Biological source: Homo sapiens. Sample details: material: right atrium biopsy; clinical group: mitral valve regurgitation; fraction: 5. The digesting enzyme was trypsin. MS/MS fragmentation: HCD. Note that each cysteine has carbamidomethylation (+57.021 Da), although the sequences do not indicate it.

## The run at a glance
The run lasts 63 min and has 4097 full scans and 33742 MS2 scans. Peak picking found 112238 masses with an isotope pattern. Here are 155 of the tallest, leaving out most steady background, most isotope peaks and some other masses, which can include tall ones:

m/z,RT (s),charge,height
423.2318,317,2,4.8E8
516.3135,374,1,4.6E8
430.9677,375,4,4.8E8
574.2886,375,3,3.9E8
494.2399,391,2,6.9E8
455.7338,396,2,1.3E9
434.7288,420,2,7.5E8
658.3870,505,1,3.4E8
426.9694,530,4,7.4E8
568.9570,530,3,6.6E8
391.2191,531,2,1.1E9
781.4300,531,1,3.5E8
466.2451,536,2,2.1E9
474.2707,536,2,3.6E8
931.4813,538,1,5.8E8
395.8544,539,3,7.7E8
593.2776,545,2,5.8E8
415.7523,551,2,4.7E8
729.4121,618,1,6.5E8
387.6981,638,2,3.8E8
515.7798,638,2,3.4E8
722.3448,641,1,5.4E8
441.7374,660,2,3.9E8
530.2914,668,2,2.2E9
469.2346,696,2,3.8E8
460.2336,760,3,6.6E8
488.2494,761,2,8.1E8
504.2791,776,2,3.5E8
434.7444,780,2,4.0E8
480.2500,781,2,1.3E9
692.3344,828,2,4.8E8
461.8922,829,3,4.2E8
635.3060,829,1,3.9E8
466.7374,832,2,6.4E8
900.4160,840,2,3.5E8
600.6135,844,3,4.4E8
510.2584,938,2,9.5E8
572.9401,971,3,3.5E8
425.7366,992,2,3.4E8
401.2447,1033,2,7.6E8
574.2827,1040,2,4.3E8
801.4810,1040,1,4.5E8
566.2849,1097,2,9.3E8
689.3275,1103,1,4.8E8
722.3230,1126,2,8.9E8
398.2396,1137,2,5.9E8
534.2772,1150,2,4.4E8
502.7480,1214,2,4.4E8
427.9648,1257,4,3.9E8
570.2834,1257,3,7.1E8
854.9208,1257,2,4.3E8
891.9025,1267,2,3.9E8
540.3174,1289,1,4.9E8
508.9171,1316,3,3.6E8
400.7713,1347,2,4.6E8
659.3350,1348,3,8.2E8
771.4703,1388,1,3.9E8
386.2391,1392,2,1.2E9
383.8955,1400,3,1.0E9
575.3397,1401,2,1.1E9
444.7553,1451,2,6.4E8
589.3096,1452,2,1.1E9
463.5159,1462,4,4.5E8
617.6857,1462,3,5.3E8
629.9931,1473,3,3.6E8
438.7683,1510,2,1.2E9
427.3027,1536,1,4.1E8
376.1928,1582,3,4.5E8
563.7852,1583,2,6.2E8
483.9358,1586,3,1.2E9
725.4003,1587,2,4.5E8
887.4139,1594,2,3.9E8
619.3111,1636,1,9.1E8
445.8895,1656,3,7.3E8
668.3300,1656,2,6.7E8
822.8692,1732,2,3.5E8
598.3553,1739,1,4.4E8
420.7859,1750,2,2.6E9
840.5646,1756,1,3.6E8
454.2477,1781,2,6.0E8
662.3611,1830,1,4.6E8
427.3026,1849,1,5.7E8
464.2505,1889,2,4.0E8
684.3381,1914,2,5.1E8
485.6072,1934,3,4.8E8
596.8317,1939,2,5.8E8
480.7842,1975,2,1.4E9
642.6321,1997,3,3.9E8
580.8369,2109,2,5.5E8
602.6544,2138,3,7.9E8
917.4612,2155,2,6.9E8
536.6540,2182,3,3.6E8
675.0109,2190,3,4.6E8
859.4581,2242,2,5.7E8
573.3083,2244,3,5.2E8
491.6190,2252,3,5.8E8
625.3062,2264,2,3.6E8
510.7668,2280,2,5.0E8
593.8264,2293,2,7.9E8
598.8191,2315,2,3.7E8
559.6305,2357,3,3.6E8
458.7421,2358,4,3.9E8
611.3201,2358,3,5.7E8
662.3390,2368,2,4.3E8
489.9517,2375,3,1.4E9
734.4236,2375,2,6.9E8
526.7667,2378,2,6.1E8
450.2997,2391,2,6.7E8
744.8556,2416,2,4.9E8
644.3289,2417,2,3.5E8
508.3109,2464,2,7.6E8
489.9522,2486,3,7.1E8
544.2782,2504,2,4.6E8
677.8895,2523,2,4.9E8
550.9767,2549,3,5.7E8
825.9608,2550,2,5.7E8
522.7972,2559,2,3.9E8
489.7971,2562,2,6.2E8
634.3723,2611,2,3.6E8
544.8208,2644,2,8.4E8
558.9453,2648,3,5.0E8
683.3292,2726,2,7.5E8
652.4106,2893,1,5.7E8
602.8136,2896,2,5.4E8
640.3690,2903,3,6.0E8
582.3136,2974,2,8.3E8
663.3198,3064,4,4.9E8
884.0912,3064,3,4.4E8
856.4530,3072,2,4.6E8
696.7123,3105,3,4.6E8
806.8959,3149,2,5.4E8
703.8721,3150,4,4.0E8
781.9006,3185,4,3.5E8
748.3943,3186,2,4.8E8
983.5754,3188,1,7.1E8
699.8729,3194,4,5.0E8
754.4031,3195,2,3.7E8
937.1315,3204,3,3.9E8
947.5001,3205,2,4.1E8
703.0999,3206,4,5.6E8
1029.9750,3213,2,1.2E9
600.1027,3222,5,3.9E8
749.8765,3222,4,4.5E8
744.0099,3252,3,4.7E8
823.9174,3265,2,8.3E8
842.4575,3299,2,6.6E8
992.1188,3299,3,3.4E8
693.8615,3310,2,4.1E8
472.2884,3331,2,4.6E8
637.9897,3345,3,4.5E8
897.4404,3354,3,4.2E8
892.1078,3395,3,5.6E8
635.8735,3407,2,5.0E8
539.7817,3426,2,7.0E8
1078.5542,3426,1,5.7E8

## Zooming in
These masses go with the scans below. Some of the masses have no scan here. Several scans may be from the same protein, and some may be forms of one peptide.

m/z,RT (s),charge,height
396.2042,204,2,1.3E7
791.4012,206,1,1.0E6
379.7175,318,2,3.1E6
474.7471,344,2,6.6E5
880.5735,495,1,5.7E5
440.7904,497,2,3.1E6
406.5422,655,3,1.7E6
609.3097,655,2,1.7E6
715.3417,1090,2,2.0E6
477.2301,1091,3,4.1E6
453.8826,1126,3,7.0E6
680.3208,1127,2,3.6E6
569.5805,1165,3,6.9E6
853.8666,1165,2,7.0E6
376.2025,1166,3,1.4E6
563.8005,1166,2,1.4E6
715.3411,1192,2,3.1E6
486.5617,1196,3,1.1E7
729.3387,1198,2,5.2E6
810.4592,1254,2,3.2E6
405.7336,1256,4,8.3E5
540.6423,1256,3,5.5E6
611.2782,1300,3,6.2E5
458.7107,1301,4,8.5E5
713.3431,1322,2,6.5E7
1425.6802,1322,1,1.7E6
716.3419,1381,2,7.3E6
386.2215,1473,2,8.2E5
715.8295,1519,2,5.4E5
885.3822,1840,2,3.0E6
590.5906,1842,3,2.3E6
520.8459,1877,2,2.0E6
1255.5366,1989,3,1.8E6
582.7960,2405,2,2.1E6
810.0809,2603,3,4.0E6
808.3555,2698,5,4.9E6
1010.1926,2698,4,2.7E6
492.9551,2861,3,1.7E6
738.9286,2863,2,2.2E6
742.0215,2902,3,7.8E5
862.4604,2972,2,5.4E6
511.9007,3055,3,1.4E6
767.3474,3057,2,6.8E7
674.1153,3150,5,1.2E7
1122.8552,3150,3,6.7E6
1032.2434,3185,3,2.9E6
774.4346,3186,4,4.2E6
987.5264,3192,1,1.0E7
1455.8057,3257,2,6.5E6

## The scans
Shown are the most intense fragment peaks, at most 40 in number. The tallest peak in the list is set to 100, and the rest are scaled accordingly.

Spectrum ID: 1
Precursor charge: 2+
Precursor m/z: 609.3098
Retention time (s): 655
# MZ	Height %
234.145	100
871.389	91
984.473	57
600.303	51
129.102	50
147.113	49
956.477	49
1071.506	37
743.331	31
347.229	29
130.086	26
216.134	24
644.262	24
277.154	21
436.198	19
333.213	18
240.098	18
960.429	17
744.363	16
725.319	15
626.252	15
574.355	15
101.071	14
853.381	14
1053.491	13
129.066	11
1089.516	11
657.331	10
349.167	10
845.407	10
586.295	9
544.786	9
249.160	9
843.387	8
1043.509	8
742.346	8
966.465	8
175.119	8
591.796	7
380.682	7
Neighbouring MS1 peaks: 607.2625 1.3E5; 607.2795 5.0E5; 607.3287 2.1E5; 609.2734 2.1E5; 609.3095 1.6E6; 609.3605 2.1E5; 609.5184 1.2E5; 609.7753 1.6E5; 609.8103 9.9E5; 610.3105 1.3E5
Sequence: EQDRDVQLSK 99%
Source protein: tRNA 2'-phosphotransferase 1 (TRPT1, Q86TN4)
What each peak is: Imm-Q = 101.071, y1-18 = 129.102, y1-17 = 130.086, y1 = 147.113, y2-18 = 216.134, y2 = 234.145, b2-18 = 240.098, y3 = 347.229, b7^2 = 436.198, y9^2 = 544.786, y5 = 574.355, p-18^2 = 600.303, b5-18 = 626.252, b5 = 644.262, b6-18 = 725.319, b6 = 743.331, b7-18 = 853.381, b7 = 871.389, a8 = 956.477, b8-18 = 966.465, b8 = 984.473, a9 = 1043.509, b9-18 = 1053.491, b9 = 1071.506

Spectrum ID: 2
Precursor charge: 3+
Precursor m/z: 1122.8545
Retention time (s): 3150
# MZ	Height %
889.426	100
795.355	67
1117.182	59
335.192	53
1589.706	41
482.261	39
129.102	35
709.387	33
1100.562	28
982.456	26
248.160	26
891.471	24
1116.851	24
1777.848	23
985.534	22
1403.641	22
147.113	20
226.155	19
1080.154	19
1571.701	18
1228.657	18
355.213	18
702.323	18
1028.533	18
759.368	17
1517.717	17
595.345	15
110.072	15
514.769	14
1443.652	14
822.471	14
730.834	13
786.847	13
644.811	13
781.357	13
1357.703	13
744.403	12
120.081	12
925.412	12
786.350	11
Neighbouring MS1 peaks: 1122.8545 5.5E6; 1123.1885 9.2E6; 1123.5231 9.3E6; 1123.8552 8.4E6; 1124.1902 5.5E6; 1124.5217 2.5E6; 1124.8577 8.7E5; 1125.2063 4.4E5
Sequence: KPFGNSLFHMEDGEPYCEKDYINLFSTK 99%
Source protein: LIM domain-binding protein 3 (LDB3, O75112)
What each peak is: Imm-H = 110.072, Imm-F = 120.081, y1-18 = 129.102, y1 = 147.113, b2 = 226.155, y2 = 248.160, y3 = 335.192, b3-18 = 355.213, y4 = 482.261, b9^2 = 514.769, y5 = 595.345, b11^2 = 644.811, b12^2 = 702.323, y6 = 709.387, b13^2 = 730.834, b7 = 744.403, y12^2 = 759.368, b14-18^2 = 786.350, b14-17^2 = 786.847, b14^2 = 795.355, y7 = 822.471, y14^2 = 889.426, b8 = 891.471, b16^2 = 925.412, y16^2 = 982.456, y8 = 985.534, b9 = 1028.533, y27^3 = 1080.154, y9 = 1100.562, p-18^3 = 1116.851, p-17^3 = 1117.182, y10 = 1228.657, y11 = 1357.703, b12 = 1403.641, y12 = 1517.717, b14-18 = 1571.701, b14 = 1589.706, y14 = 1777.848

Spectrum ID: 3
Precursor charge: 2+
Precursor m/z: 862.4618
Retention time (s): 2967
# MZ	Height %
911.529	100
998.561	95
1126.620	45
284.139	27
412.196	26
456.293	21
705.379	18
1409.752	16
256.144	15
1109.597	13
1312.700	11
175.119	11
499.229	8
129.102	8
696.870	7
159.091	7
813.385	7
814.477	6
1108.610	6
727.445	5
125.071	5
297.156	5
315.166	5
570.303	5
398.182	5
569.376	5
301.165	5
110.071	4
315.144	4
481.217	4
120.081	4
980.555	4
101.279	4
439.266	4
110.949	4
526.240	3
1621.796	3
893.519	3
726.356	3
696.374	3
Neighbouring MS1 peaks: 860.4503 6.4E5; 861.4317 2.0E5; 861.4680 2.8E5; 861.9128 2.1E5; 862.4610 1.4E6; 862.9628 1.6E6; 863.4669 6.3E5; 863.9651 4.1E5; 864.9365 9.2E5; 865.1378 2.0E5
Sequence: ISNPWQSPSGTLPALR 99%
Source protein: Metaxin-1 (MTX1, Q13505)
What each peak is: Imm-W = 159.091, y1 = 175.119, PW-28 internal = 256.144, PW internal = 284.139, b3-18 = 297.156, WQ internal = 315.144, b3 = 315.166, NPW internal = 398.182, PWQ internal = 412.196, y4-17 = 439.266, y4 = 456.293, PWQS internal = 499.229, NPWQ internal = 526.240, y5 = 569.376, y13-18^2 = 696.374, y13-17^2 = 696.870, y13^2 = 705.379, b6 = 726.356, y7 = 727.445, b7 = 813.385, y8 = 814.477, y9-18 = 893.519, y9 = 911.529, y10-18 = 980.555, y10 = 998.561, y11-18 = 1108.610, y11-17 = 1109.597, y11 = 1126.620, y12 = 1312.700, y13 = 1409.752

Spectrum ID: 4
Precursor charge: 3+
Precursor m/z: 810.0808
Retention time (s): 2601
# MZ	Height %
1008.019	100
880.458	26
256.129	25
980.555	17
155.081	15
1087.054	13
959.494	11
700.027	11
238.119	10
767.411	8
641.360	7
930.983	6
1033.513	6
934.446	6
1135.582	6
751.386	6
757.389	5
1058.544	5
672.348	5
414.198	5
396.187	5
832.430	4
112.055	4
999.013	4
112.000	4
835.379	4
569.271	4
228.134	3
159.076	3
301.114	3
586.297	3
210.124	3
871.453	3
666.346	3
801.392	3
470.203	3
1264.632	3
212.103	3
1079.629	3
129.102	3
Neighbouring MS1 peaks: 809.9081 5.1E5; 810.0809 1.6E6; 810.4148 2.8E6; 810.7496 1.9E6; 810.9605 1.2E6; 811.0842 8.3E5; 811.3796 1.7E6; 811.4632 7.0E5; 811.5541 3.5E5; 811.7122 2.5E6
Sequence: ASPGTPGTPELRPTFSPAFSRPSA 90%
Source protein: LIM domain-binding protein 3 (LDB3, O75112)
What each peak is: PG internal = 155.081, b2 = 159.076, a3 = 228.134, b3-18 = 238.119, b3 = 256.129, b5-18 = 396.187, b5 = 414.198, y22^3 = 757.389, y14^2 = 767.411, y8 = 832.430, y16-18^2 = 871.453, y16^2 = 880.458, y17^2 = 930.983, y18^2 = 959.494, y19-18^2 = 999.013, y19^2 = 1008.019, y20^2 = 1058.544, y21^2 = 1087.054, y22^2 = 1135.582, y12 = 1264.632

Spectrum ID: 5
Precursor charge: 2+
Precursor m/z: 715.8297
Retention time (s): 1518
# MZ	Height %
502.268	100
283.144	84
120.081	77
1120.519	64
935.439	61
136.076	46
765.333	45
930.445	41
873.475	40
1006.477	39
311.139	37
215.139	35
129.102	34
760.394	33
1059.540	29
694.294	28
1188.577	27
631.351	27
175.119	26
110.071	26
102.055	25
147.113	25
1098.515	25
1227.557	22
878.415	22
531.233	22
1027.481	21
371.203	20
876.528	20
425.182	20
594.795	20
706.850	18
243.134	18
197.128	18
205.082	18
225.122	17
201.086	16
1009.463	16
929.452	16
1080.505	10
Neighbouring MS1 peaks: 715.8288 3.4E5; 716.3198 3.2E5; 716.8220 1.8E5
Sequence: FYNAGLAYCHSK 99%
Source protein: Retinol dehydrogenase 11 (RDH11, Q8TC12)
What each peak is: Imm-H = 110.071, Imm-F = 120.081, y1-18 = 129.102, Imm-Y = 136.076, y1 = 147.113, a2 = 283.144, b2 = 311.139, y3 = 371.203, b3 = 425.182, y4 = 531.233, y5 = 694.294, y6 = 765.333, y7 = 878.415, y8 = 935.439, y9 = 1006.477, y10 = 1120.519

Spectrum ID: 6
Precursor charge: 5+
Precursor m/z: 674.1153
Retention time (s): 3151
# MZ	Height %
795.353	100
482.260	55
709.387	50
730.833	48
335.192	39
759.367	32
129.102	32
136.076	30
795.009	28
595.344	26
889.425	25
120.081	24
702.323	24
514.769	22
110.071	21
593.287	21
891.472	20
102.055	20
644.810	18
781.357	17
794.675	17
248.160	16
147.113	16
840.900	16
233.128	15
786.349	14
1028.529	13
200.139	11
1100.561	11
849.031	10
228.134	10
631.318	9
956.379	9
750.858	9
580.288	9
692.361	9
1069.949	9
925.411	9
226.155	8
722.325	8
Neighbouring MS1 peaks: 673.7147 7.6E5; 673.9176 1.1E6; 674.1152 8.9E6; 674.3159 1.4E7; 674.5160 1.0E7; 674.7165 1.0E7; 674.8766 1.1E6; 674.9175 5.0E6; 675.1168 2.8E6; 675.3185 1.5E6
Same neutral mass as scan 2, at another charge and at about the same time. The peaks in common include scan 2's y2, y3, y4, y5, y6, y9, y12^2 and y14^2.
Sequence: KPFGNSLFHMEDGEPYCEKDYINLFSTK 99%
Source protein: LIM domain-binding protein 3 (LDB3, O75112)
What each peak is: Imm-E = 102.055, Imm-H = 110.071, Imm-F = 120.081, y1-18 = 129.102, Imm-Y = 136.076, y1 = 147.113, IN-28 internal = 200.139, b2 = 226.155, IN internal = 228.134, y2 = 248.160, y3 = 335.192, y4 = 482.260, b9^2 = 514.769, b10^2 = 580.288, y14^3 = 593.287, y5 = 595.344, b6 = 631.318, b11^2 = 644.810, y6-17 = 692.361, b12^2 = 702.323, y6 = 709.387, b13-17^2 = 722.325, b13^2 = 730.833, y12-17^2 = 750.858, y12^2 = 759.367, b14-18^2 = 786.349, b20^3 = 794.675, b20^3 13C = 795.009, b14^2 = 795.353, y13^2 = 840.900, b21^3 = 849.031, y14^2 = 889.425, b8 = 891.472, b16^2 = 925.411, b9 = 1028.529, b18^2 = 1069.949, y9 = 1100.561

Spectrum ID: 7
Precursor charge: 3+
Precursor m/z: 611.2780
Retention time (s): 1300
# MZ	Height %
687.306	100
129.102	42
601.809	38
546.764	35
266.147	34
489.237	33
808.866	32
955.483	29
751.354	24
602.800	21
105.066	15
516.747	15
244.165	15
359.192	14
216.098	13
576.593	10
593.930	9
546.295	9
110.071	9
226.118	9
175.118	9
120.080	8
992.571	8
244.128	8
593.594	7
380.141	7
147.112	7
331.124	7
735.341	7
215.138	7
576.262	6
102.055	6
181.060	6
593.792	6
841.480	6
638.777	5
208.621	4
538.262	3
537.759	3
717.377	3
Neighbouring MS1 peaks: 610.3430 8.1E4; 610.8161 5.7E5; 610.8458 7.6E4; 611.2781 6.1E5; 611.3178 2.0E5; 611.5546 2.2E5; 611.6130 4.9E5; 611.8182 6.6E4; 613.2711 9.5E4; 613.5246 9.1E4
Sequence: SQN[+0.9840]KPEDEADEWARR 99%
Source protein: LIM domain-binding protein 3 (LDB3, O75112)
What each peak is: Imm-E = 102.055, y1 = 175.118, b2 = 216.098, b3 = 331.124, y5^2 = 359.192, y8^2 = 516.747, b5-18 = 538.262, y10^2 = 638.777, y11^2 = 687.306, y5 = 717.377, y12^2 = 751.354, y13^2 = 808.866

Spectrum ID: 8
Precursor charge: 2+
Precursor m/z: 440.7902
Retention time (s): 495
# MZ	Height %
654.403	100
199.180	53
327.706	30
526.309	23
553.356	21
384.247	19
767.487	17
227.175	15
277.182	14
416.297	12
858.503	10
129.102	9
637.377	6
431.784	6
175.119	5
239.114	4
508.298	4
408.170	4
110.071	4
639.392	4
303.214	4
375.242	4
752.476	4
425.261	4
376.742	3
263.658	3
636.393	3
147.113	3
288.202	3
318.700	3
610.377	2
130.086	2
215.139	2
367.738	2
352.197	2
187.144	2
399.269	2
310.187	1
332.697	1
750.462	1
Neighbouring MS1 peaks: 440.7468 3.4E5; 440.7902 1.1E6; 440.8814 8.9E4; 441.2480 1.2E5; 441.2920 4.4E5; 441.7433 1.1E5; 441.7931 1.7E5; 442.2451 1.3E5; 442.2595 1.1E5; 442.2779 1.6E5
Sequence: IITHLRK 99%
Source protein: Metaxin-1 (MTX1, Q13505)
What each peak is: Imm-H = 110.071, y1-18 = 129.102, y1-17 = 130.086, y1 = 147.113, IT-28 internal = 187.144, a2 = 199.180, IT internal = 215.139, b2 = 227.175, TH internal = 239.114, y4^2 = 277.182, y2 = 303.214, y5-18^2 = 318.700, y5^2 = 327.706, ITH internal = 352.197, b6^2 = 367.738, y6-18^2 = 375.242, y6^2 = 384.247, y3-17 = 399.269, y3 = 416.297, p-18^2 = 431.784, THLR internal = 508.298, y4 = 553.356, y5-18 = 636.393, y5-17 = 637.377, y5 = 654.403, y6-17 = 750.462, y6 = 767.487

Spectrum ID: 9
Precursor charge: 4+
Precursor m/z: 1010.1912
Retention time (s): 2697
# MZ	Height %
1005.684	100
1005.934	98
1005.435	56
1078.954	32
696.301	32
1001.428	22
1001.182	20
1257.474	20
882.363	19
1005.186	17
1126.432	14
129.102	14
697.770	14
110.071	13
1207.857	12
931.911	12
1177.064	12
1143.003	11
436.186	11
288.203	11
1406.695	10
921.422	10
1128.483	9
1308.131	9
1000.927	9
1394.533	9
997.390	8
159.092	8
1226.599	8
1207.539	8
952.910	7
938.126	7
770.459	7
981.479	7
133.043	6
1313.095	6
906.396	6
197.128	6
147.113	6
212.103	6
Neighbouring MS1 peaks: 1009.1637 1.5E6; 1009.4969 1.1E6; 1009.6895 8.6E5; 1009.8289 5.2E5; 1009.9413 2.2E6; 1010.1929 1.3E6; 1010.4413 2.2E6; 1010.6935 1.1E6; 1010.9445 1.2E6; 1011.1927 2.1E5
Sequence: QTWHTTCFVCAACKKPFGNSLFHMEDGEPYCEK at M+2 90%
Source protein: LIM domain-binding protein 3 (LDB3, O75112)
What each peak is: Imm-H = 110.071, y1-18 = 129.102, Imm-C(cam) = 133.043, y1 = 147.113, Imm-W = 159.092, b2-18 = 212.103, y3 = 436.186, y5 = 696.301, y11^2 = 697.770, y7 = 882.363, b15-17^2 = 931.911, y8 = 997.390, p-18^4 = 1005.186, p-17^4 = 1005.435, p-17^4 13C = 1005.684, p-17^4 13C2 = 1005.934, y18^2 = 1078.954, y9 = 1126.432, y19^2 = 1143.003, y10 = 1257.474, b22-17^2 = 1313.095, y11 = 1394.533

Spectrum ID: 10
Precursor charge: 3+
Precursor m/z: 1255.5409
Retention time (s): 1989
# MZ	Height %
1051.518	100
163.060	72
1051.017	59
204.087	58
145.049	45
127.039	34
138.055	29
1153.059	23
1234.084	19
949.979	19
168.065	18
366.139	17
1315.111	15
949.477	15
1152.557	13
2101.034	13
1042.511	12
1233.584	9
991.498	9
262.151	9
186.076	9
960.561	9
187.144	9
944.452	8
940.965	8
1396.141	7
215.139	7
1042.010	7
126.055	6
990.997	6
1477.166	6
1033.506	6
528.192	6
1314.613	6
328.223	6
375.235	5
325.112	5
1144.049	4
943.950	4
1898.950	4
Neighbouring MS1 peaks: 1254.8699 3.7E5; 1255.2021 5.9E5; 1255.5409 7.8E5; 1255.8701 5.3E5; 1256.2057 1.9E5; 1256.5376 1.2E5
Sequence: unassigned

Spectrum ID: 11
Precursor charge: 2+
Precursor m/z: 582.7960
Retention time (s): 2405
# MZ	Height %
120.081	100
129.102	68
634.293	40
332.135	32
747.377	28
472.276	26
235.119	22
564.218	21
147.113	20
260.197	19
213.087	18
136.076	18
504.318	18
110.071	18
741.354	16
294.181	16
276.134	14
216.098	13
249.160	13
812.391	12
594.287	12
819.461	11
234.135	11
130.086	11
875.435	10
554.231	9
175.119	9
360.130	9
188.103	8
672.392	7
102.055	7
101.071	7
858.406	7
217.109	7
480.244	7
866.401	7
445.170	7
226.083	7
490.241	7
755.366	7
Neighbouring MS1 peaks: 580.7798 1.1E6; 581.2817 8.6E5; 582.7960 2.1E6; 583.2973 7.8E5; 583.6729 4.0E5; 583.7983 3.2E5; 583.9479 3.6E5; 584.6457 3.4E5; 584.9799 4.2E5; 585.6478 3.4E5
Sequence: AAFQLGSPW[+31.9898]R 85%
Source protein: Aldehyde dehydrogenase, mitochondrial (ALDH2, P05091)
What each peak is: Imm-Q = 101.071, Imm-F = 120.081, y1 = 175.119, y3 = 490.241, y5 = 634.293, y6 = 747.377, b8-17 = 755.366, y7-17 = 858.406, y7 = 875.435

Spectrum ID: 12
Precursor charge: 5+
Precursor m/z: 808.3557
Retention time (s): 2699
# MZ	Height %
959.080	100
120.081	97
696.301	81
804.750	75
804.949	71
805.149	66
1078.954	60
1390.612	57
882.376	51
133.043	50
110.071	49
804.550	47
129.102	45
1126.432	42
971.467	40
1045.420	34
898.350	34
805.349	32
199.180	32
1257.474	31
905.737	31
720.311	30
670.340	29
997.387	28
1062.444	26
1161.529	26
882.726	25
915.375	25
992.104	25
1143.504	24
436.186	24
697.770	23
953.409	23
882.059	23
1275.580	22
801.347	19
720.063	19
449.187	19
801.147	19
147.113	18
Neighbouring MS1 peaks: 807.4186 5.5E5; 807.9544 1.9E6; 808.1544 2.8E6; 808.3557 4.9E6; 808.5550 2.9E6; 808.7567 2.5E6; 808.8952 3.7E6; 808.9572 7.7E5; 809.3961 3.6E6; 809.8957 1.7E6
Sequence: QTWHTTCFVCAACKKPFGNSLFHMEDGEPYCEK at M+2 90%
Source protein: LIM domain-binding protein 3 (LDB3, O75112)
What each peak is: Imm-H = 110.071, Imm-F = 120.081, y1-18 = 129.102, Imm-C(cam) = 133.043, y1 = 147.113, y3 = 436.186, b7-18^2 = 449.187, y5 = 696.301, y11^2 = 697.770, p-17^5 = 804.550, p-17^5 13C = 804.750, p-17^5 13C2 = 804.949, p-17^5 13C3 = 805.149, y22^3 = 882.059, b7-17 = 898.350, y23^3 = 905.737, b7 = 915.375, y24^3 = 959.080, y25^3 = 992.104, y8 = 997.387, b8-17 = 1045.420, b8 = 1062.444, y18^2 = 1078.954, y9 = 1126.432, b9-18 = 1143.504, y10 = 1257.474

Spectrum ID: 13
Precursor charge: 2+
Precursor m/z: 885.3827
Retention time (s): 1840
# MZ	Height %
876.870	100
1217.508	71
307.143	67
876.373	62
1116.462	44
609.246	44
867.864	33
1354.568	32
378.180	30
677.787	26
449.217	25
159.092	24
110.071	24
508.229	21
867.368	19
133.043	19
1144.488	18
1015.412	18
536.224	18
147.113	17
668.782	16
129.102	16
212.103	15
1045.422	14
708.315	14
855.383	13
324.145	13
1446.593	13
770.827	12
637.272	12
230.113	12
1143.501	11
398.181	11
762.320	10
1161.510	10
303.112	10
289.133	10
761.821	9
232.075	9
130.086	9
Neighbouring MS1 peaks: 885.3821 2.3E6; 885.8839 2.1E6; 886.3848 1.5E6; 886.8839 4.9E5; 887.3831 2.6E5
Sequence: QTWHTTCFVCAACK 99%
Source protein: LIM domain-binding protein 3 (LDB3, O75112)
What each peak is: Imm-H = 110.071, y1-18 = 129.102, y1-17 = 130.086, Imm-C(cam) = 133.043, y1 = 147.113, Imm-W = 159.092, b2-18 = 212.103, b2 = 230.113, CA internal = 232.075, y2-18 = 289.133, CAA internal = 303.112, y2 = 307.143, WH internal = 324.145, y3 = 378.180, b3-18 = 398.181, y4 = 449.217, b4-17 = 536.224, y5 = 609.246, b5-17 = 637.272, y11-18^2 = 668.782, y11^2 = 677.787, y6 = 708.315, y12-18^2 = 761.821, y12-17^2 = 762.320, y12^2 = 770.827, y7 = 855.383, p-18^2 = 876.373, p-17^2 = 876.870, y8 = 1015.412, b8-17 = 1045.422, y9 = 1116.462, b9-18 = 1143.501, b9-17 = 1144.488, b9 = 1161.510, y10 = 1217.508, y11 = 1354.568, b12-17 = 1446.593

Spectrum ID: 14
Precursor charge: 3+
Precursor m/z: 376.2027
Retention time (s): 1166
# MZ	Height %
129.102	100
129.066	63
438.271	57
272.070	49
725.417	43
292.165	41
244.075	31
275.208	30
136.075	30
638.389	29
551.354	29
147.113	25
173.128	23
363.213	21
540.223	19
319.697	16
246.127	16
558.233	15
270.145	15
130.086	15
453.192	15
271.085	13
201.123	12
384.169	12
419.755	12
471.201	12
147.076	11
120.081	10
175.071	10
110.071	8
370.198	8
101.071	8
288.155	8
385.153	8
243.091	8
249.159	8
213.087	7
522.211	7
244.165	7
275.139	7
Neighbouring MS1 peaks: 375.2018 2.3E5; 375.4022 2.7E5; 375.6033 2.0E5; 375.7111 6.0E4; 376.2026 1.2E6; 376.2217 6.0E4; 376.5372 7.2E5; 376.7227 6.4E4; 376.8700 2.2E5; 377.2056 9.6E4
Sequence: QCLSSLYKK 99%
Source protein: COP9 signalosome complex subunit 3 (COPS3, Q9UNS2)
What each peak is: a1 = 101.071, y1-18 = 129.102, y1-17 = 130.086, Imm-Y = 136.075, SS-28 internal = 147.076, y1 = 147.113, LS-28 internal = 173.128, SS internal = 175.071, LS internal = 201.123, LSS-18 internal = 270.145, b2-18 = 271.085, b2-17 = 272.070, y2 = 275.208, LSS internal = 288.155, YK internal = 292.165, y5^2 = 319.697, y6^2 = 363.213, p-18^3 = 370.198, b3-18 = 384.169, b3-17 = 385.153, y7^2 = 419.755, y3 = 438.271, b4-18 = 471.201, y4 = 551.354, b5-18 = 558.233, y5 = 638.389, y6 = 725.417

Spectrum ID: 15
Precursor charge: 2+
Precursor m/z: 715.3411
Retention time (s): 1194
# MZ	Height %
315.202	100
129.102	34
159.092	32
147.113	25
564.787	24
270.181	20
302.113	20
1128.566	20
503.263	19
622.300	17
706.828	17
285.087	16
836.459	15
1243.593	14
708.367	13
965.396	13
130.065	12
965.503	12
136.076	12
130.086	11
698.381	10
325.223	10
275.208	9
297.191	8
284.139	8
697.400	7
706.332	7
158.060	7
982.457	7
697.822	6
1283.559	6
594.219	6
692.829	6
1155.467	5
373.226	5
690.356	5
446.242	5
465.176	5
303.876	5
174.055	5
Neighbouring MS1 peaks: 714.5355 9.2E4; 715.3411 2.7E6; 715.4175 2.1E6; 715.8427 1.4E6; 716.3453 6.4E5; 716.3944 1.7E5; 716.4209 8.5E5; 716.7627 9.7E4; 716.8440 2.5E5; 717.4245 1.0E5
Sequence: WDYEKNEW[+3.9949]KK 90%
Source protein: Cytochrome c oxidase subunit 4 isoform 1, mitochondrial (COX4I1, P13073)
What each peak is: y1-18 = 129.102, y1-17 = 130.086, Imm-Y = 136.076, y1 = 147.113, Imm-W = 159.092, y2 = 275.208, b2 = 302.113, b3 = 465.176, y8^2 = 564.787, b4 = 594.219, y9^2 = 622.300, y5-18 = 690.356, p-18^2 = 706.332, p-17^2 = 706.828, y5 = 708.367, y6 = 836.459, b7 = 965.396, y7 = 965.503, y8 = 1128.566, b8 = 1155.467, y9 = 1243.593, b9 = 1283.559

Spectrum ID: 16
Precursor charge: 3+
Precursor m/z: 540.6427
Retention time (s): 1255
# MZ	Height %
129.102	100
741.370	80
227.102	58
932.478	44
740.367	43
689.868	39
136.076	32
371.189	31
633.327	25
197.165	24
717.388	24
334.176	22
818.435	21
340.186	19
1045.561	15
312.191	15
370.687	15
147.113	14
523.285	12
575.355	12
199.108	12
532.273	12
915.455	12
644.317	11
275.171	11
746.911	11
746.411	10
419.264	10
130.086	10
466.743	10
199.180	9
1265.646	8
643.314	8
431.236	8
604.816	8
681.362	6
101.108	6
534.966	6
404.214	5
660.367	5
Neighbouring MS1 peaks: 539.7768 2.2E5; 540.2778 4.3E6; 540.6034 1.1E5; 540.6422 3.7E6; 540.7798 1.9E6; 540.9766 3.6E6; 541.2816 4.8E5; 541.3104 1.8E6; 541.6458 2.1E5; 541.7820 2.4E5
Sequence: KILGYINTGKQEGAK 99%
Source protein: Aldehyde dehydrogenase, mitochondrial (ALDH2, P05091)
What each peak is: a1 = 101.108, y1-18 = 129.102, y1-17 = 130.086, Imm-Y = 136.076, y1 = 147.113, y3 = 275.171, LGY internal = 334.176, y4 = 404.214, y9^2 = 466.743, y10^2 = 523.285, y5 = 532.273, p-17^3 = 534.966, b5 = 575.355, y11^2 = 604.816, y12^2 = 633.327, y6 = 660.367, y13-17^2 = 681.362, y13^2 = 689.868, y7 = 717.388, y14^2 = 746.411, y14^2 13C = 746.911, y8 = 818.435, y9-17 = 915.455, y9 = 932.478, y10 = 1045.561, y12 = 1265.646

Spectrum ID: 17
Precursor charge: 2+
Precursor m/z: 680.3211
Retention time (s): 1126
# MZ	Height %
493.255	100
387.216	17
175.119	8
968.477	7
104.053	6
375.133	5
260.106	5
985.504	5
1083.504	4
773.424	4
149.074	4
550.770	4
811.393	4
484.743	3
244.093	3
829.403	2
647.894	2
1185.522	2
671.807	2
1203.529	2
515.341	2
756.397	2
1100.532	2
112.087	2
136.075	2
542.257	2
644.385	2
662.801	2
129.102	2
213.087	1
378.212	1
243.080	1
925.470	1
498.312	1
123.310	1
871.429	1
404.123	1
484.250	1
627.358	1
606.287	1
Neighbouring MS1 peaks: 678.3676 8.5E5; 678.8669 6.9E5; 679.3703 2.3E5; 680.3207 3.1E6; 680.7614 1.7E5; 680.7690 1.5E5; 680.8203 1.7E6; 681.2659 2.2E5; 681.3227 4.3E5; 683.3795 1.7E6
Sequence: MQDPDEEALRR 99%
Source protein: LIM domain-binding protein 3 (LDB3, O75112)
What each peak is: Imm-M = 104.053, Imm-R-17 = 112.087, y1 = 175.119, DP internal = 213.087, b2-17 = 243.080, QD internal = 244.093, b2 = 260.106, b3 = 375.133, y6-18^2 = 378.212, y6^2 = 387.216, y8-18^2 = 484.250, y8-17^2 = 484.743, y8^2 = 493.255, y4-17 = 498.312, y4 = 515.341, y9-17^2 = 542.257, y9^2 = 550.770, y10-17^2 = 606.287, y5-17 = 627.358, y5 = 644.385, p-17^2 = 671.807, y6-17 = 756.397, y6 = 773.424, y7-17 = 871.429, y8-17 = 968.477, y8 = 985.504, y9-17 = 1083.504, y9 = 1100.532, b10 = 1185.522

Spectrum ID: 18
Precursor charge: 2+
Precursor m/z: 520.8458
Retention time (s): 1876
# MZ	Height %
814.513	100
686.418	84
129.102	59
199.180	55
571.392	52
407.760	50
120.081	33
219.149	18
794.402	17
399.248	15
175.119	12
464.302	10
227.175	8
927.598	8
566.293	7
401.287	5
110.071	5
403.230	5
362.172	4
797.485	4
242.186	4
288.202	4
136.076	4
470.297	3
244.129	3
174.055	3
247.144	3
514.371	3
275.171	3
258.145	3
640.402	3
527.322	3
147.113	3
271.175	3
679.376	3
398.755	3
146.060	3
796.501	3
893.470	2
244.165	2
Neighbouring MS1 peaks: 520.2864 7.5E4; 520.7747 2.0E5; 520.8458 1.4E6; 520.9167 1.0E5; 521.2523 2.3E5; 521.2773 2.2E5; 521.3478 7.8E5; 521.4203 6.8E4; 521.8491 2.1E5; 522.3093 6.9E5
Sequence: LIKDGLIIR 99%
Source protein: Large ribosomal subunit protein eL19 (RPL19, P84098)
What each peak is: y1 = 175.119, a2 = 199.180, b2 = 227.175, IK internal = 242.186, KD internal = 244.129, y2-17 = 271.175, y2 = 288.202, y7-18^2 = 398.755, y7-17^2 = 399.248, y3 = 401.287, y7^2 = 407.760, y8^2 = 464.302, b4 = 470.297, y4 = 514.371, b5 = 527.322, y5 = 571.392, b6 = 640.402, y6 = 686.418, y7-18 = 796.501, y7-17 = 797.485, y7 = 814.513, y8 = 927.598

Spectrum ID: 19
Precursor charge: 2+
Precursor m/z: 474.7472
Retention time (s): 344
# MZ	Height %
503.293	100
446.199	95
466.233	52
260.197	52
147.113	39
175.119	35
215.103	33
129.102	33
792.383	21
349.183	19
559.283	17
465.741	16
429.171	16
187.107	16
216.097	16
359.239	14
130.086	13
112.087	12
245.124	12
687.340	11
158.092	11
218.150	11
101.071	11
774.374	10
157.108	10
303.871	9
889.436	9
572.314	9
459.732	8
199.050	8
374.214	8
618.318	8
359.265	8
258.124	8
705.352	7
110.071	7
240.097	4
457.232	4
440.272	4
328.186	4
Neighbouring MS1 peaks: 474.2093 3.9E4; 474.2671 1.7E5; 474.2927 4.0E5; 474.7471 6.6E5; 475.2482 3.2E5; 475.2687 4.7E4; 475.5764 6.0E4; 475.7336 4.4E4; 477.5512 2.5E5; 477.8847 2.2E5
Sequence: RSSN[+0.9840]LQSR 99%
Source protein: LIM domain-binding protein 3 (LDB3, O75112)
What each peak is: Imm-Q = 101.071, Imm-R-17 = 112.087, y1-18 = 157.108, y1-17 = 158.092, y1 = 175.119, QS internal = 216.097, y2-17 = 245.124, b4-17 = 429.171, b4 = 446.199, p-18^2 = 465.741, p-17^2 = 466.233, y4 = 503.293, b5 = 559.283, y5 = 618.318, b6 = 687.340, y6 = 705.352, b7 = 774.374, y7 = 792.383

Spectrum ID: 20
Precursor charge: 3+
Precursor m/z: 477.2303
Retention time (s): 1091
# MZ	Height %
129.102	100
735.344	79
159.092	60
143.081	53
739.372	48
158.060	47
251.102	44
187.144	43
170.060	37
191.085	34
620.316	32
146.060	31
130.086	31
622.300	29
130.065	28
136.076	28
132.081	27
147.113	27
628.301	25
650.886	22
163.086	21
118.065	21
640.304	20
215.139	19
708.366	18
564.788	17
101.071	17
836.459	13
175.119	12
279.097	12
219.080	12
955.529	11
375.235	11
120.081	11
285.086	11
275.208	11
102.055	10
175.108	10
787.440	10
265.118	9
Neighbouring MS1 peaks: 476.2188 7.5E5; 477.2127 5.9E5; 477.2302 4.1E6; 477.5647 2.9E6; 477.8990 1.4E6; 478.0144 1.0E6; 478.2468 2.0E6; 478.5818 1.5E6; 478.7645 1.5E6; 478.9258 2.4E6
The same neutral mass as scan 15, at another charge, but 2 min earlier. Recurring here: scan 15's y1, y2, y5, y6, y8^2 and y9^2.
Sequence: WDYEKNEW[+3.9949]KK 85%
Source protein: Cytochrome c oxidase subunit 4 isoform 1, mitochondrial (COX4I1, P13073)
What each peak is: Imm-E = 102.055, y1-18 = 129.102, y1-17 = 130.086, Imm-Y = 136.076, y1 = 147.113, Imm-W = 159.092, y2 = 275.208, y8^2 = 564.788, y9^2 = 622.300, y5 = 708.366, y6 = 836.459

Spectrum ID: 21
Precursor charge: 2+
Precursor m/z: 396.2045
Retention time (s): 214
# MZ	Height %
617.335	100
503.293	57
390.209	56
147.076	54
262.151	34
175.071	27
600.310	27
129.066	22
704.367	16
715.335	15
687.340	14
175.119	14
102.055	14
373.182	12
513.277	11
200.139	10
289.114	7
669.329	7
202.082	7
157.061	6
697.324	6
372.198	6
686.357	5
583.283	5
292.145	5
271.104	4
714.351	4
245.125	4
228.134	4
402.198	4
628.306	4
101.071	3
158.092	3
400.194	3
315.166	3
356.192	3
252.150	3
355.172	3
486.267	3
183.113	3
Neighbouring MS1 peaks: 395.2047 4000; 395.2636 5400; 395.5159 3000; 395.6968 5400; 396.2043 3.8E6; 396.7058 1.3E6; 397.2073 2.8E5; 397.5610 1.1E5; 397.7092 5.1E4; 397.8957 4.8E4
Relative to scan 19, the neutral mass is about 157.09 Da lighter. The peaks in common include scan 19's y1 and y4. Moved by the same mass: that scan's b4 to 289.114 (b3 here), b5 to 402.198 (b4 here).
Sequence: SSNLQSR 99%
Source protein: LIM domain-binding protein 3 (LDB3, O75112)
What each peak is: Imm-Q = 101.071, a2 = 147.076, b2-18 = 157.061, y1-17 = 158.092, b2 = 175.071, y1 = 175.119, NL-28 internal = 200.139, SN internal = 202.082, NL internal = 228.134, y2-17 = 245.125, y4^2 = 252.150, y2 = 262.151, b3-18 = 271.104, b3 = 289.114, SNL internal = 315.166, NLQ internal = 356.192, y3-18 = 372.198, y3-17 = 373.182, y3 = 390.209, b4 = 402.198, y4-17 = 486.267, y4 = 503.293, y5-17 = 600.310, y5 = 617.335, y6-18 = 686.357, y6-17 = 687.340, y6 = 704.367

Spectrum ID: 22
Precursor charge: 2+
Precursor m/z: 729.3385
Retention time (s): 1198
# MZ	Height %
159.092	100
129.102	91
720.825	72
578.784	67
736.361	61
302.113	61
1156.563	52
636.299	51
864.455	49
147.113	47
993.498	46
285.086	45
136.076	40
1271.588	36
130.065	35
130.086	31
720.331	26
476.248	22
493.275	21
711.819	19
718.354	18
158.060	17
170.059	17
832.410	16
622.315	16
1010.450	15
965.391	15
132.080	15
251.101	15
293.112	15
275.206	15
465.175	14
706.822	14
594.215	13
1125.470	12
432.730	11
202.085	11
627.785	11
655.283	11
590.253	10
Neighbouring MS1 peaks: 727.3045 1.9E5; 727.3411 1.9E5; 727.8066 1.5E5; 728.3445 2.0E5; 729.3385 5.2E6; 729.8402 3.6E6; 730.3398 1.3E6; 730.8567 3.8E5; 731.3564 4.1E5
Compared with scan 20, the neutral mass is about 27.99 Da heavier. Recurring here: that scan's y1 and y2. Shifted by that mass, divided by the ion's charge: that scan's y5 to 736.361, y6 to 864.455, y8^2 to 578.784, y9^2 to 636.299.
Sequence: WDYEKNEW[+31.9898]KK 90%
Source protein: Cytochrome c oxidase subunit 4 isoform 1, mitochondrial (COX4I1, P13073)
What each peak is: y1-18 = 129.102, y1-17 = 130.086, Imm-Y = 136.076, y1 = 147.113, Imm-W = 159.092, y2 = 275.206, YE internal = 293.112, b2 = 302.113, y6^2 = 432.730, b3 = 465.175, y3-17 = 476.248, y3 = 493.275, y8^2 = 578.784, KNEW[+31.9898] internal = 590.253, b4 = 594.215, y4 = 622.315, y9-17^2 = 627.785, y9^2 = 636.299, y5-18 = 718.354, p-18^2 = 720.331, p-17^2 = 720.825, y5 = 736.361, y6 = 864.455, b7 = 965.391, y7 = 993.498, y8 = 1156.563, y9 = 1271.588

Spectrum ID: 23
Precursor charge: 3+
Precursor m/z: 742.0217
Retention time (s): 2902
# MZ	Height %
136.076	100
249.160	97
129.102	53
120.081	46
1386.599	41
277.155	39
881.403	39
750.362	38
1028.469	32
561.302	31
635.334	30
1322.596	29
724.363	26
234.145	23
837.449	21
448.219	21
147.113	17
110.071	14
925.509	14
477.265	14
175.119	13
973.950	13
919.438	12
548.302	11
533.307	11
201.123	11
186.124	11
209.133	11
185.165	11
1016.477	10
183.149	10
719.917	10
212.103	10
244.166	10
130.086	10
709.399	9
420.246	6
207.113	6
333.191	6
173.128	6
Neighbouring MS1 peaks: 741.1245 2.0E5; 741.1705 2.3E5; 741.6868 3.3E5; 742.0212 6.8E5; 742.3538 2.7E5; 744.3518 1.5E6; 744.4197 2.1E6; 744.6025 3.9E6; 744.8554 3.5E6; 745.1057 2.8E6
Sequence: IYFGKDIPNM[+15.9949]FMDSAGSVSK at M+1 95%
Source protein: Erlin-2 (ERLIN2, O94905)
What each peak is: Imm-F = 120.081, y1-18 = 129.102, y1-17 = 130.086, Imm-Y = 136.076, y1 = 147.113, GK internal = 186.124, PN internal = 212.103, y2 = 234.145, a2 = 249.160, b2 = 277.155, FGK internal = 333.191, y4 = 420.246, FGKD internal = 448.219, y5 = 477.265, y6 = 548.302, y7 = 635.334, b6 = 724.363, y8 = 750.362, b7 = 837.449, y9 = 881.403, y18^2 = 973.950, y10 = 1028.469, y13-64 = 1322.596, y13 = 1386.599

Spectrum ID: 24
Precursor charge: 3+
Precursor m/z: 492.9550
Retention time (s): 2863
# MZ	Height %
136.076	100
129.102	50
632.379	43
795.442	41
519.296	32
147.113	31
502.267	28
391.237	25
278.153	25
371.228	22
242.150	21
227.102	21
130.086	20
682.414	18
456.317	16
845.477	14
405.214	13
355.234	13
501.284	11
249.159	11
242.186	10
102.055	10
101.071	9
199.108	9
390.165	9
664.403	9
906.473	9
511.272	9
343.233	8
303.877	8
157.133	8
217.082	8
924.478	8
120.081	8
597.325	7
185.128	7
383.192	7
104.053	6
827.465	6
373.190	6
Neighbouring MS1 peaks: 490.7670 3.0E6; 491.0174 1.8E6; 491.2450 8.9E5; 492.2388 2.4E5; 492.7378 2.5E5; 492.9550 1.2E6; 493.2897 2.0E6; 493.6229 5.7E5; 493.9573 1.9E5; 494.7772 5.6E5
Sequence: LKLTPEYLQLMK 99%
Source protein: Erlin-2 (ERLIN2, O94905)
What each peak is: Imm-Q = 101.071, Imm-E = 102.055, Imm-M = 104.053, y1-18 = 129.102, y1-17 = 130.086, Imm-Y = 136.076, y1 = 147.113, TP internal = 199.108, PE internal = 227.102, LQ internal = 242.150, b2 = 242.186, y2 = 278.153, KLT internal = 343.233, LQL internal = 355.234, QLM internal = 373.190, PEY internal = 390.165, y3 = 391.237, YLQ internal = 405.214, b4 = 456.317, y4-18 = 501.284, y4-17 = 502.267, y8^2 = 511.272, y4 = 519.296, y5 = 632.379, b6-18 = 664.403, b6 = 682.414, y6 = 795.442, b7-18 = 827.465, b7 = 845.477, y7-18 = 906.473, y7 = 924.478

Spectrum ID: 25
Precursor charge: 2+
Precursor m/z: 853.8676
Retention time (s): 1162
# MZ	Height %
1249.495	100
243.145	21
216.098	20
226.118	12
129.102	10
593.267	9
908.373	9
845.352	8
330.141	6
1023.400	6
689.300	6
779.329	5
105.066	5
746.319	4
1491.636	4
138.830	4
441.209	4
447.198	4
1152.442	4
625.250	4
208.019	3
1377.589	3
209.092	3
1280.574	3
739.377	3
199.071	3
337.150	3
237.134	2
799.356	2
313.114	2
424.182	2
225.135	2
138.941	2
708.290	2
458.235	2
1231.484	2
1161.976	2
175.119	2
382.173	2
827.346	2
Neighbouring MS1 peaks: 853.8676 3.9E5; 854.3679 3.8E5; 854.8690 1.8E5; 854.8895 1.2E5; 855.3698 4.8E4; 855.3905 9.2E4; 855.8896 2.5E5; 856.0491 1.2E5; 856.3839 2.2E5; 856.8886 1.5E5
Against scan 7, the neutral mass is about 125.09 Da lighter. Recurring here: scan 7's b2 and y1. Shifted by that mass, divided by the ion's charge: scan 7's y13^2 to 746.319 (y12^2 here).
Sequence: SQNKPEDEADEW[+31.9898]AR 85%
Source protein: LIM domain-binding protein 3 (LDB3, O75112)
What each peak is: y1 = 175.119, b2-17 = 199.071, b2 = 216.098, NK internal = 243.145, b3-17 = 313.114, b3 = 330.141, b4-17 = 441.209, y3-17 = 447.198, b4 = 458.235, y4 = 593.267, y10^2 = 625.250, y11^2 = 689.300, y5 = 708.290, y12^2 = 746.319, y6 = 779.329, b7 = 799.356, p-17^2 = 845.352, y7 = 908.373, y8 = 1023.400, y9 = 1152.442, y10-18 = 1231.484, y10 = 1249.495, y11 = 1377.589, y12 = 1491.636

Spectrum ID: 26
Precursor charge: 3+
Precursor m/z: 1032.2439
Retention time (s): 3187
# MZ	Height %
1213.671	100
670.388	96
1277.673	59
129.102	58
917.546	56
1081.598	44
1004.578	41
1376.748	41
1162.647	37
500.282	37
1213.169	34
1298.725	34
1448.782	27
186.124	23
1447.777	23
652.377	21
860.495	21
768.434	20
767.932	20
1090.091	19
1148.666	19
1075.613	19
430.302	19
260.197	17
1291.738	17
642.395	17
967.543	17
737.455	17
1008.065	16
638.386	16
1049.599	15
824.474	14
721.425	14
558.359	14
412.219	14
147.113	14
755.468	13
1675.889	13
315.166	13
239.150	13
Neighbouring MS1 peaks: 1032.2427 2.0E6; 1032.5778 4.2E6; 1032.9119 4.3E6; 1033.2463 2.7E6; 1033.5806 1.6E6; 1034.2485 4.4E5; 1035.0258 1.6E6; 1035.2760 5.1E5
Sequence: GKASGVGLPGGSLPIKDLAVDSASPVYQAVIK 99%
Source protein: LIM domain-binding protein 3 (LDB3, O75112)
What each peak is: y1-18 = 129.102, y1 = 147.113, b2 = 186.124, b3-18 = 239.150, y2 = 260.197, ASGV internal = 315.166, PGGSL internal = 412.219, y4 = 430.302, b6 = 500.282, y5 = 558.359, PIKDLA internal = 638.386, a8 = 642.395, b8-18 = 652.377, b8 = 670.388, y6 = 721.425, b17^2 = 767.932, b17^2 13C = 768.434, y8 = 917.546, y9 = 1004.578, y10 = 1075.613, b13 = 1081.598, y11 = 1162.647, y24^2 = 1213.169, y12 = 1277.673, b15 = 1291.738, y13 = 1376.748, y14 = 1447.777, y14 13C = 1448.782, y16 = 1675.889

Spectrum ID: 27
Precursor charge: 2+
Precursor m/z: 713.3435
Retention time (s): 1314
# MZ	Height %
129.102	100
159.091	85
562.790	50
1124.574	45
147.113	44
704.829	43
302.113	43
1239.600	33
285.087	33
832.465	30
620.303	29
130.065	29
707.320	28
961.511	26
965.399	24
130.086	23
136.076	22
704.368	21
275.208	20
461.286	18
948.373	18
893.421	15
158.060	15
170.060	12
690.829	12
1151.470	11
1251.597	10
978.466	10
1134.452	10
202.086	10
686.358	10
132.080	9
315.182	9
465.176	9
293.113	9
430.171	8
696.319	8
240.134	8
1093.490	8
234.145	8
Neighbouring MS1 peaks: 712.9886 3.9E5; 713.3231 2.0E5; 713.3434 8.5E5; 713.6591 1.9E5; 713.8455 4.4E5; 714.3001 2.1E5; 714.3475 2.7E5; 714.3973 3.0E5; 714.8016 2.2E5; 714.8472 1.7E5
Against scan 15, the neutral mass is about 4.00 Da lighter. Recurring here: that scan's b2, b3, b7, y1 and y2. Shifted by that mass: that scan's b8 to 1151.470, y5 to 704.368, y6 to 832.465, y7 to 961.511, y8 to 1124.574.
Sequence: WDYEKNEWKK 99%
Source protein: Cytochrome c oxidase subunit 4 isoform 1, mitochondrial (COX4I1, P13073)
What each peak is: y1-18 = 129.102, y1-17 = 130.086, Imm-Y = 136.076, y1 = 147.113, Imm-W = 159.091, y2 = 275.208, YE internal = 293.113, b2 = 302.113, WK internal = 315.182, NEW internal = 430.171, y3 = 461.286, b3 = 465.176, y8^2 = 562.790, y9^2 = 620.303, y5-18 = 686.358, y5 = 704.368, p-17^2 = 704.829, y6 = 832.465, b7-17 = 948.373, y7 = 961.511, b7 = 965.399, y8 = 1124.574, b8-17 = 1134.452, b8 = 1151.470, y9 = 1239.600

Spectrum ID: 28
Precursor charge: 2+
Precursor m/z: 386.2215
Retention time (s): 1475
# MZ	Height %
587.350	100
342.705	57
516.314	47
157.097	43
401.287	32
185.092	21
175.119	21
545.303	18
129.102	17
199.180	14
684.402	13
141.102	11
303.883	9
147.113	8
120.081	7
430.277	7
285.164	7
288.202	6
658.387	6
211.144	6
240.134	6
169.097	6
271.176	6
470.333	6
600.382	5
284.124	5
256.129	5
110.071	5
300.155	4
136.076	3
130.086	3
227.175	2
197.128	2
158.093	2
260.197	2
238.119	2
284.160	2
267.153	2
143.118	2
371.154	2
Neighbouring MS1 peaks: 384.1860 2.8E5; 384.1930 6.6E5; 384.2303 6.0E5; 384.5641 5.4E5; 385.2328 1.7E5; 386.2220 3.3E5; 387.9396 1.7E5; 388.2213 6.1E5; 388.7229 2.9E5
Sequence: SPADLIR 99%
Source protein: Protein OS-9 (OS9, Q13438)
What each peak is: PA-28 internal = 141.102, a2 = 157.097, y1-17 = 158.093, PA internal = 169.097, y1 = 175.119, b2 = 185.092, LI-28 internal = 199.180, LI internal = 227.175, b3-18 = 238.119, b3 = 256.129, y2-17 = 271.176, PAD internal = 284.124, y2 = 288.202, ADL internal = 300.155, y6^2 = 342.705, b4 = 371.154, y3 = 401.287, y4 = 516.314, y5 = 587.350, y6 = 684.402

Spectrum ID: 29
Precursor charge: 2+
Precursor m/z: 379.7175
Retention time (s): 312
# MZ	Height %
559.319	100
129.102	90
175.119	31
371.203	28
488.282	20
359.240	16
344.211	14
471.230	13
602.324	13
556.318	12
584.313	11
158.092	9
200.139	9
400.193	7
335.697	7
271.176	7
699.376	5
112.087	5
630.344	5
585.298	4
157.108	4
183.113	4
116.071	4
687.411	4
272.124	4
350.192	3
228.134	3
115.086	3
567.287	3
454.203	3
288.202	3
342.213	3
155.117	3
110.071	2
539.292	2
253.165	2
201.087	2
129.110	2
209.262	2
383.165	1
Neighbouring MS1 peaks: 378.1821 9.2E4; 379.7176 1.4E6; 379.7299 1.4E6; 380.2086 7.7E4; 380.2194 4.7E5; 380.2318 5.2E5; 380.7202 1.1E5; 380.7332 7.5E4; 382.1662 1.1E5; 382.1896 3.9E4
Sequence: RGGQ[+0.9840]ALR 99%
Source protein: Phosphoglycerate mutase 1 (PGAM1, P18669) (or a close relative)
What each peak is: Imm-R-17 = 112.087, y1-18 = 157.108, y1-17 = 158.092, y1 = 175.119, y2-17 = 271.176, y2 = 288.202, y3-17 = 342.213, y3 = 359.240, p-17^2 = 371.203, b4-17 = 383.165, b4 = 400.193, b5-17 = 454.203, b5 = 471.230, y4 = 488.282, a6 = 556.318, b6-17 = 567.287, b6 = 584.313, y6-17 = 585.298, y6 = 602.324

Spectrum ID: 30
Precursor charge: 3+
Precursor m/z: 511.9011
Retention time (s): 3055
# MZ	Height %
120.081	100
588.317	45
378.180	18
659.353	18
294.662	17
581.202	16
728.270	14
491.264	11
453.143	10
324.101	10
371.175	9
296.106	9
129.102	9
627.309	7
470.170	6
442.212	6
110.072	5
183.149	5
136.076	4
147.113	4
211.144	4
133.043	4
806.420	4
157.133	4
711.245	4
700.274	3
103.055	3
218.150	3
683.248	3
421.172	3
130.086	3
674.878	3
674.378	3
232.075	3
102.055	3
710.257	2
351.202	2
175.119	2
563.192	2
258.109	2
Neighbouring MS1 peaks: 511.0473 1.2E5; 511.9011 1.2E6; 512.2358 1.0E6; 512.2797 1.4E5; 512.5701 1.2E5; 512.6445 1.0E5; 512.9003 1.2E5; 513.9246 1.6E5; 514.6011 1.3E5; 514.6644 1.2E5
Sequence: CYEQFFAPLCAK 99%
Source protein: LIM domain-binding protein 3 (LDB3, O75112)
What each peak is: Imm-E = 102.055, Imm-F = 120.081, y1-18 = 129.102, y1-17 = 130.086, a1 = 133.043, Imm-Y = 136.076, y1 = 147.113, PL-28 internal = 183.149, PL internal = 211.144, y2 = 218.150, CA internal = 232.075, EQ internal = 258.109, y5^2 = 294.662, a2 = 296.106, b2 = 324.101, PLC internal = 371.175, y3 = 378.180, YEQ internal = 421.172, APLC internal = 442.212, b3 = 453.143, y4 = 491.264, b4-18 = 563.192, b4 = 581.202, y5 = 588.317, y6 = 659.353, a5 = 700.274, b5-18 = 710.257, b5-17 = 711.245, b5 = 728.270, y7 = 806.420

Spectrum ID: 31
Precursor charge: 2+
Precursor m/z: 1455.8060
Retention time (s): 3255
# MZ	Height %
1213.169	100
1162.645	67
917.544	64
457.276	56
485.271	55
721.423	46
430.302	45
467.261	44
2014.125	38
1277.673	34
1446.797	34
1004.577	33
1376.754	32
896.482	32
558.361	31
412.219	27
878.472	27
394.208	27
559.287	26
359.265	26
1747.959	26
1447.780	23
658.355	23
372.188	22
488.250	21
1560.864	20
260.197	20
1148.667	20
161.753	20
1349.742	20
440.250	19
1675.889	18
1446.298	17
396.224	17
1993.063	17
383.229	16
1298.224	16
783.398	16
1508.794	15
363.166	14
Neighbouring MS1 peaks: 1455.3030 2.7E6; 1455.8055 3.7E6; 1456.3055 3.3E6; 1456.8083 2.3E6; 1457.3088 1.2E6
Sequence: ASGVGLPGGSLPIKDLAVDSASPVYQAVIK at M+1 99%
Source protein: LIM domain-binding protein 3 (LDB3, O75112)
What each peak is: y2 = 260.197, y3 = 359.265, YQA internal = 363.166, b5 = 372.188, PGGSL internal = 412.219, y4 = 430.302, a6 = 457.276, b6-18 = 467.261, b6 = 485.271, PVYQ internal = 488.250, y5 = 558.361, PVYQA internal = 559.287, PVYQAV internal = 658.355, y6 = 721.423, b10 = 783.398, b11-18 = 878.472, b11 = 896.482, y8 = 917.544, y9 = 1004.577, y11 = 1162.645, y24^2 = 1213.169, y12 = 1277.673, y26^2 = 1298.224, b15 = 1349.742, p-18^2 = 1446.298, p-17^2 = 1446.797, y14 = 1447.780, y15 = 1560.864, y16 = 1675.889, b19 = 1747.959, b22 = 1993.063, y19 = 2014.125

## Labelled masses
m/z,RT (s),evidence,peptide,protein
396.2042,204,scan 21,SSNLQSR,LDB3
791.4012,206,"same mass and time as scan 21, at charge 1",SSNLQSR,LDB3
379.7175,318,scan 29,RGGQ[+0.9840]ALR,PGAM1 (or a close relative)
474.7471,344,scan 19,RSSN[+0.9840]LQSR,LDB3
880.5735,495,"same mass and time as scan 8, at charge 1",IITHLRK,MTX1
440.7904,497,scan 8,IITHLRK,MTX1
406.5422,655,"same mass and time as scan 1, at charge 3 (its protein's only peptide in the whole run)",EQDRDVQLSK,TRPT1 (rests on one peptide)
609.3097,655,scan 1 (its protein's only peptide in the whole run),EQDRDVQLSK,TRPT1 (rests on one peptide)
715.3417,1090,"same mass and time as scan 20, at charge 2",WDYEKNEW[+3.9949]KK,COX4I1
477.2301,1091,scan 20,WDYEKNEW[+3.9949]KK,COX4I1
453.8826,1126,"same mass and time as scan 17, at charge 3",MQDPDEEALRR,LDB3
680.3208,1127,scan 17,MQDPDEEALRR,LDB3
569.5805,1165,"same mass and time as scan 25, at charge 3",SQNKPEDEADEW[+31.9898]AR,LDB3
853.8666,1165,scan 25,SQNKPEDEADEW[+31.9898]AR,LDB3
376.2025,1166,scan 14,QCLSSLYKK,COPS3
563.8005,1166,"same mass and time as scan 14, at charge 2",QCLSSLYKK,COPS3
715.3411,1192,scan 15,WDYEKNEW[+3.9949]KK,COX4I1
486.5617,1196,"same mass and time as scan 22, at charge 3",WDYEKNEW[+31.9898]KK,COX4I1
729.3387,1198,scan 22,WDYEKNEW[+31.9898]KK,COX4I1
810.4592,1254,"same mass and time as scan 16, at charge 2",KILGYINTGKQEGAK,ALDH2
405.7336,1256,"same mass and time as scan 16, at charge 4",KILGYINTGKQEGAK,ALDH2
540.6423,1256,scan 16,KILGYINTGKQEGAK,ALDH2
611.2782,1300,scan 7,SQN[+0.9840]KPEDEADEWARR,LDB3
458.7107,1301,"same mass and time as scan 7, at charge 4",SQN[+0.9840]KPEDEADEWARR,LDB3
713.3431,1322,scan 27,WDYEKNEWKK,COX4I1
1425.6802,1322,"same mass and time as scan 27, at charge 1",WDYEKNEWKK,COX4I1
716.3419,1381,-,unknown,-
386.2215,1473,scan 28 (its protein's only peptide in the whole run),SPADLIR,OS9 (rests on one peptide)
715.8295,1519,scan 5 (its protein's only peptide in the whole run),FYNAGLAYCHSK,RDH11 (rests on one peptide)
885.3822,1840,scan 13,QTWHTTCFVCAACK,LDB3
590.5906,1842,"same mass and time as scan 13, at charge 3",QTWHTTCFVCAACK,LDB3
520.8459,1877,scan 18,LIKDGLIIR,RPL19
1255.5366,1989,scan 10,unknown,-
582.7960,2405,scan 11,AAFQLGSPW[+31.9898]R,ALDH2
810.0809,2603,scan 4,ASPGTPGTPELRPTFSPAFSRPSA,LDB3
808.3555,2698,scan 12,QTWHTTCFVCAACKKPFGNSLFHMEDGEPYCEK at M+2,LDB3
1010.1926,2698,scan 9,QTWHTTCFVCAACKKPFGNSLFHMEDGEPYCEK at M+2,LDB3
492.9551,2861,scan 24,LKLTPEYLQLMK,ERLIN2
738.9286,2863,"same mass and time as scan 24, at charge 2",LKLTPEYLQLMK,ERLIN2
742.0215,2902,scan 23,IYFGKDIPNM[+15.9949]FMDSAGSVSK at M+1,ERLIN2
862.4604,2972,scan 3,ISNPWQSPSGTLPALR,MTX1
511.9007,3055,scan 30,CYEQFFAPLCAK,LDB3
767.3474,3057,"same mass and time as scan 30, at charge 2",CYEQFFAPLCAK,LDB3
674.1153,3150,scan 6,KPFGNSLFHMEDGEPYCEKDYINLFSTK,LDB3
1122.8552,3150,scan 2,KPFGNSLFHMEDGEPYCEKDYINLFSTK,LDB3
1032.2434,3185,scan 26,GKASGVGLPGGSLPIKDLAVDSASPVYQAVIK,LDB3
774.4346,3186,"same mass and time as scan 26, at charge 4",GKASGVGLPGGSLPIKDLAVDSASPVYQAVIK,LDB3
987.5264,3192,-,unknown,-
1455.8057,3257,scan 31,ASGVGLPGGSLPIKDLAVDSASPVYQAVIK at M+1,LDB3

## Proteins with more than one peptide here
- Scans 2, 4, 6, 7, 9, 12, 13, 17, 19, 21, 25, 26, 30 and 31: 12 peptides of LIM domain-binding protein 3 (LDB3, O75112). These scans cover residues 128-151, 220-273, 287-297, 601-612 and 627-668 of its 727 residues.
- Scans 3 and 8: 2 peptides of Metaxin-1 (MTX1, Q13505). These scans cover residues 191-206 and 219-225 of its 466 residues.
- Scans 11 and 16: 2 peptides of Aldehyde dehydrogenase, mitochondrial (ALDH2, P05091). These scans cover residues 85-94 and 369-383 of its 517 residues.
- Scans 23 and 24: 2 peptides of Erlin-2 (ERLIN2, O94905). These scans cover residues 274-285 and 295-314 of its 339 residues.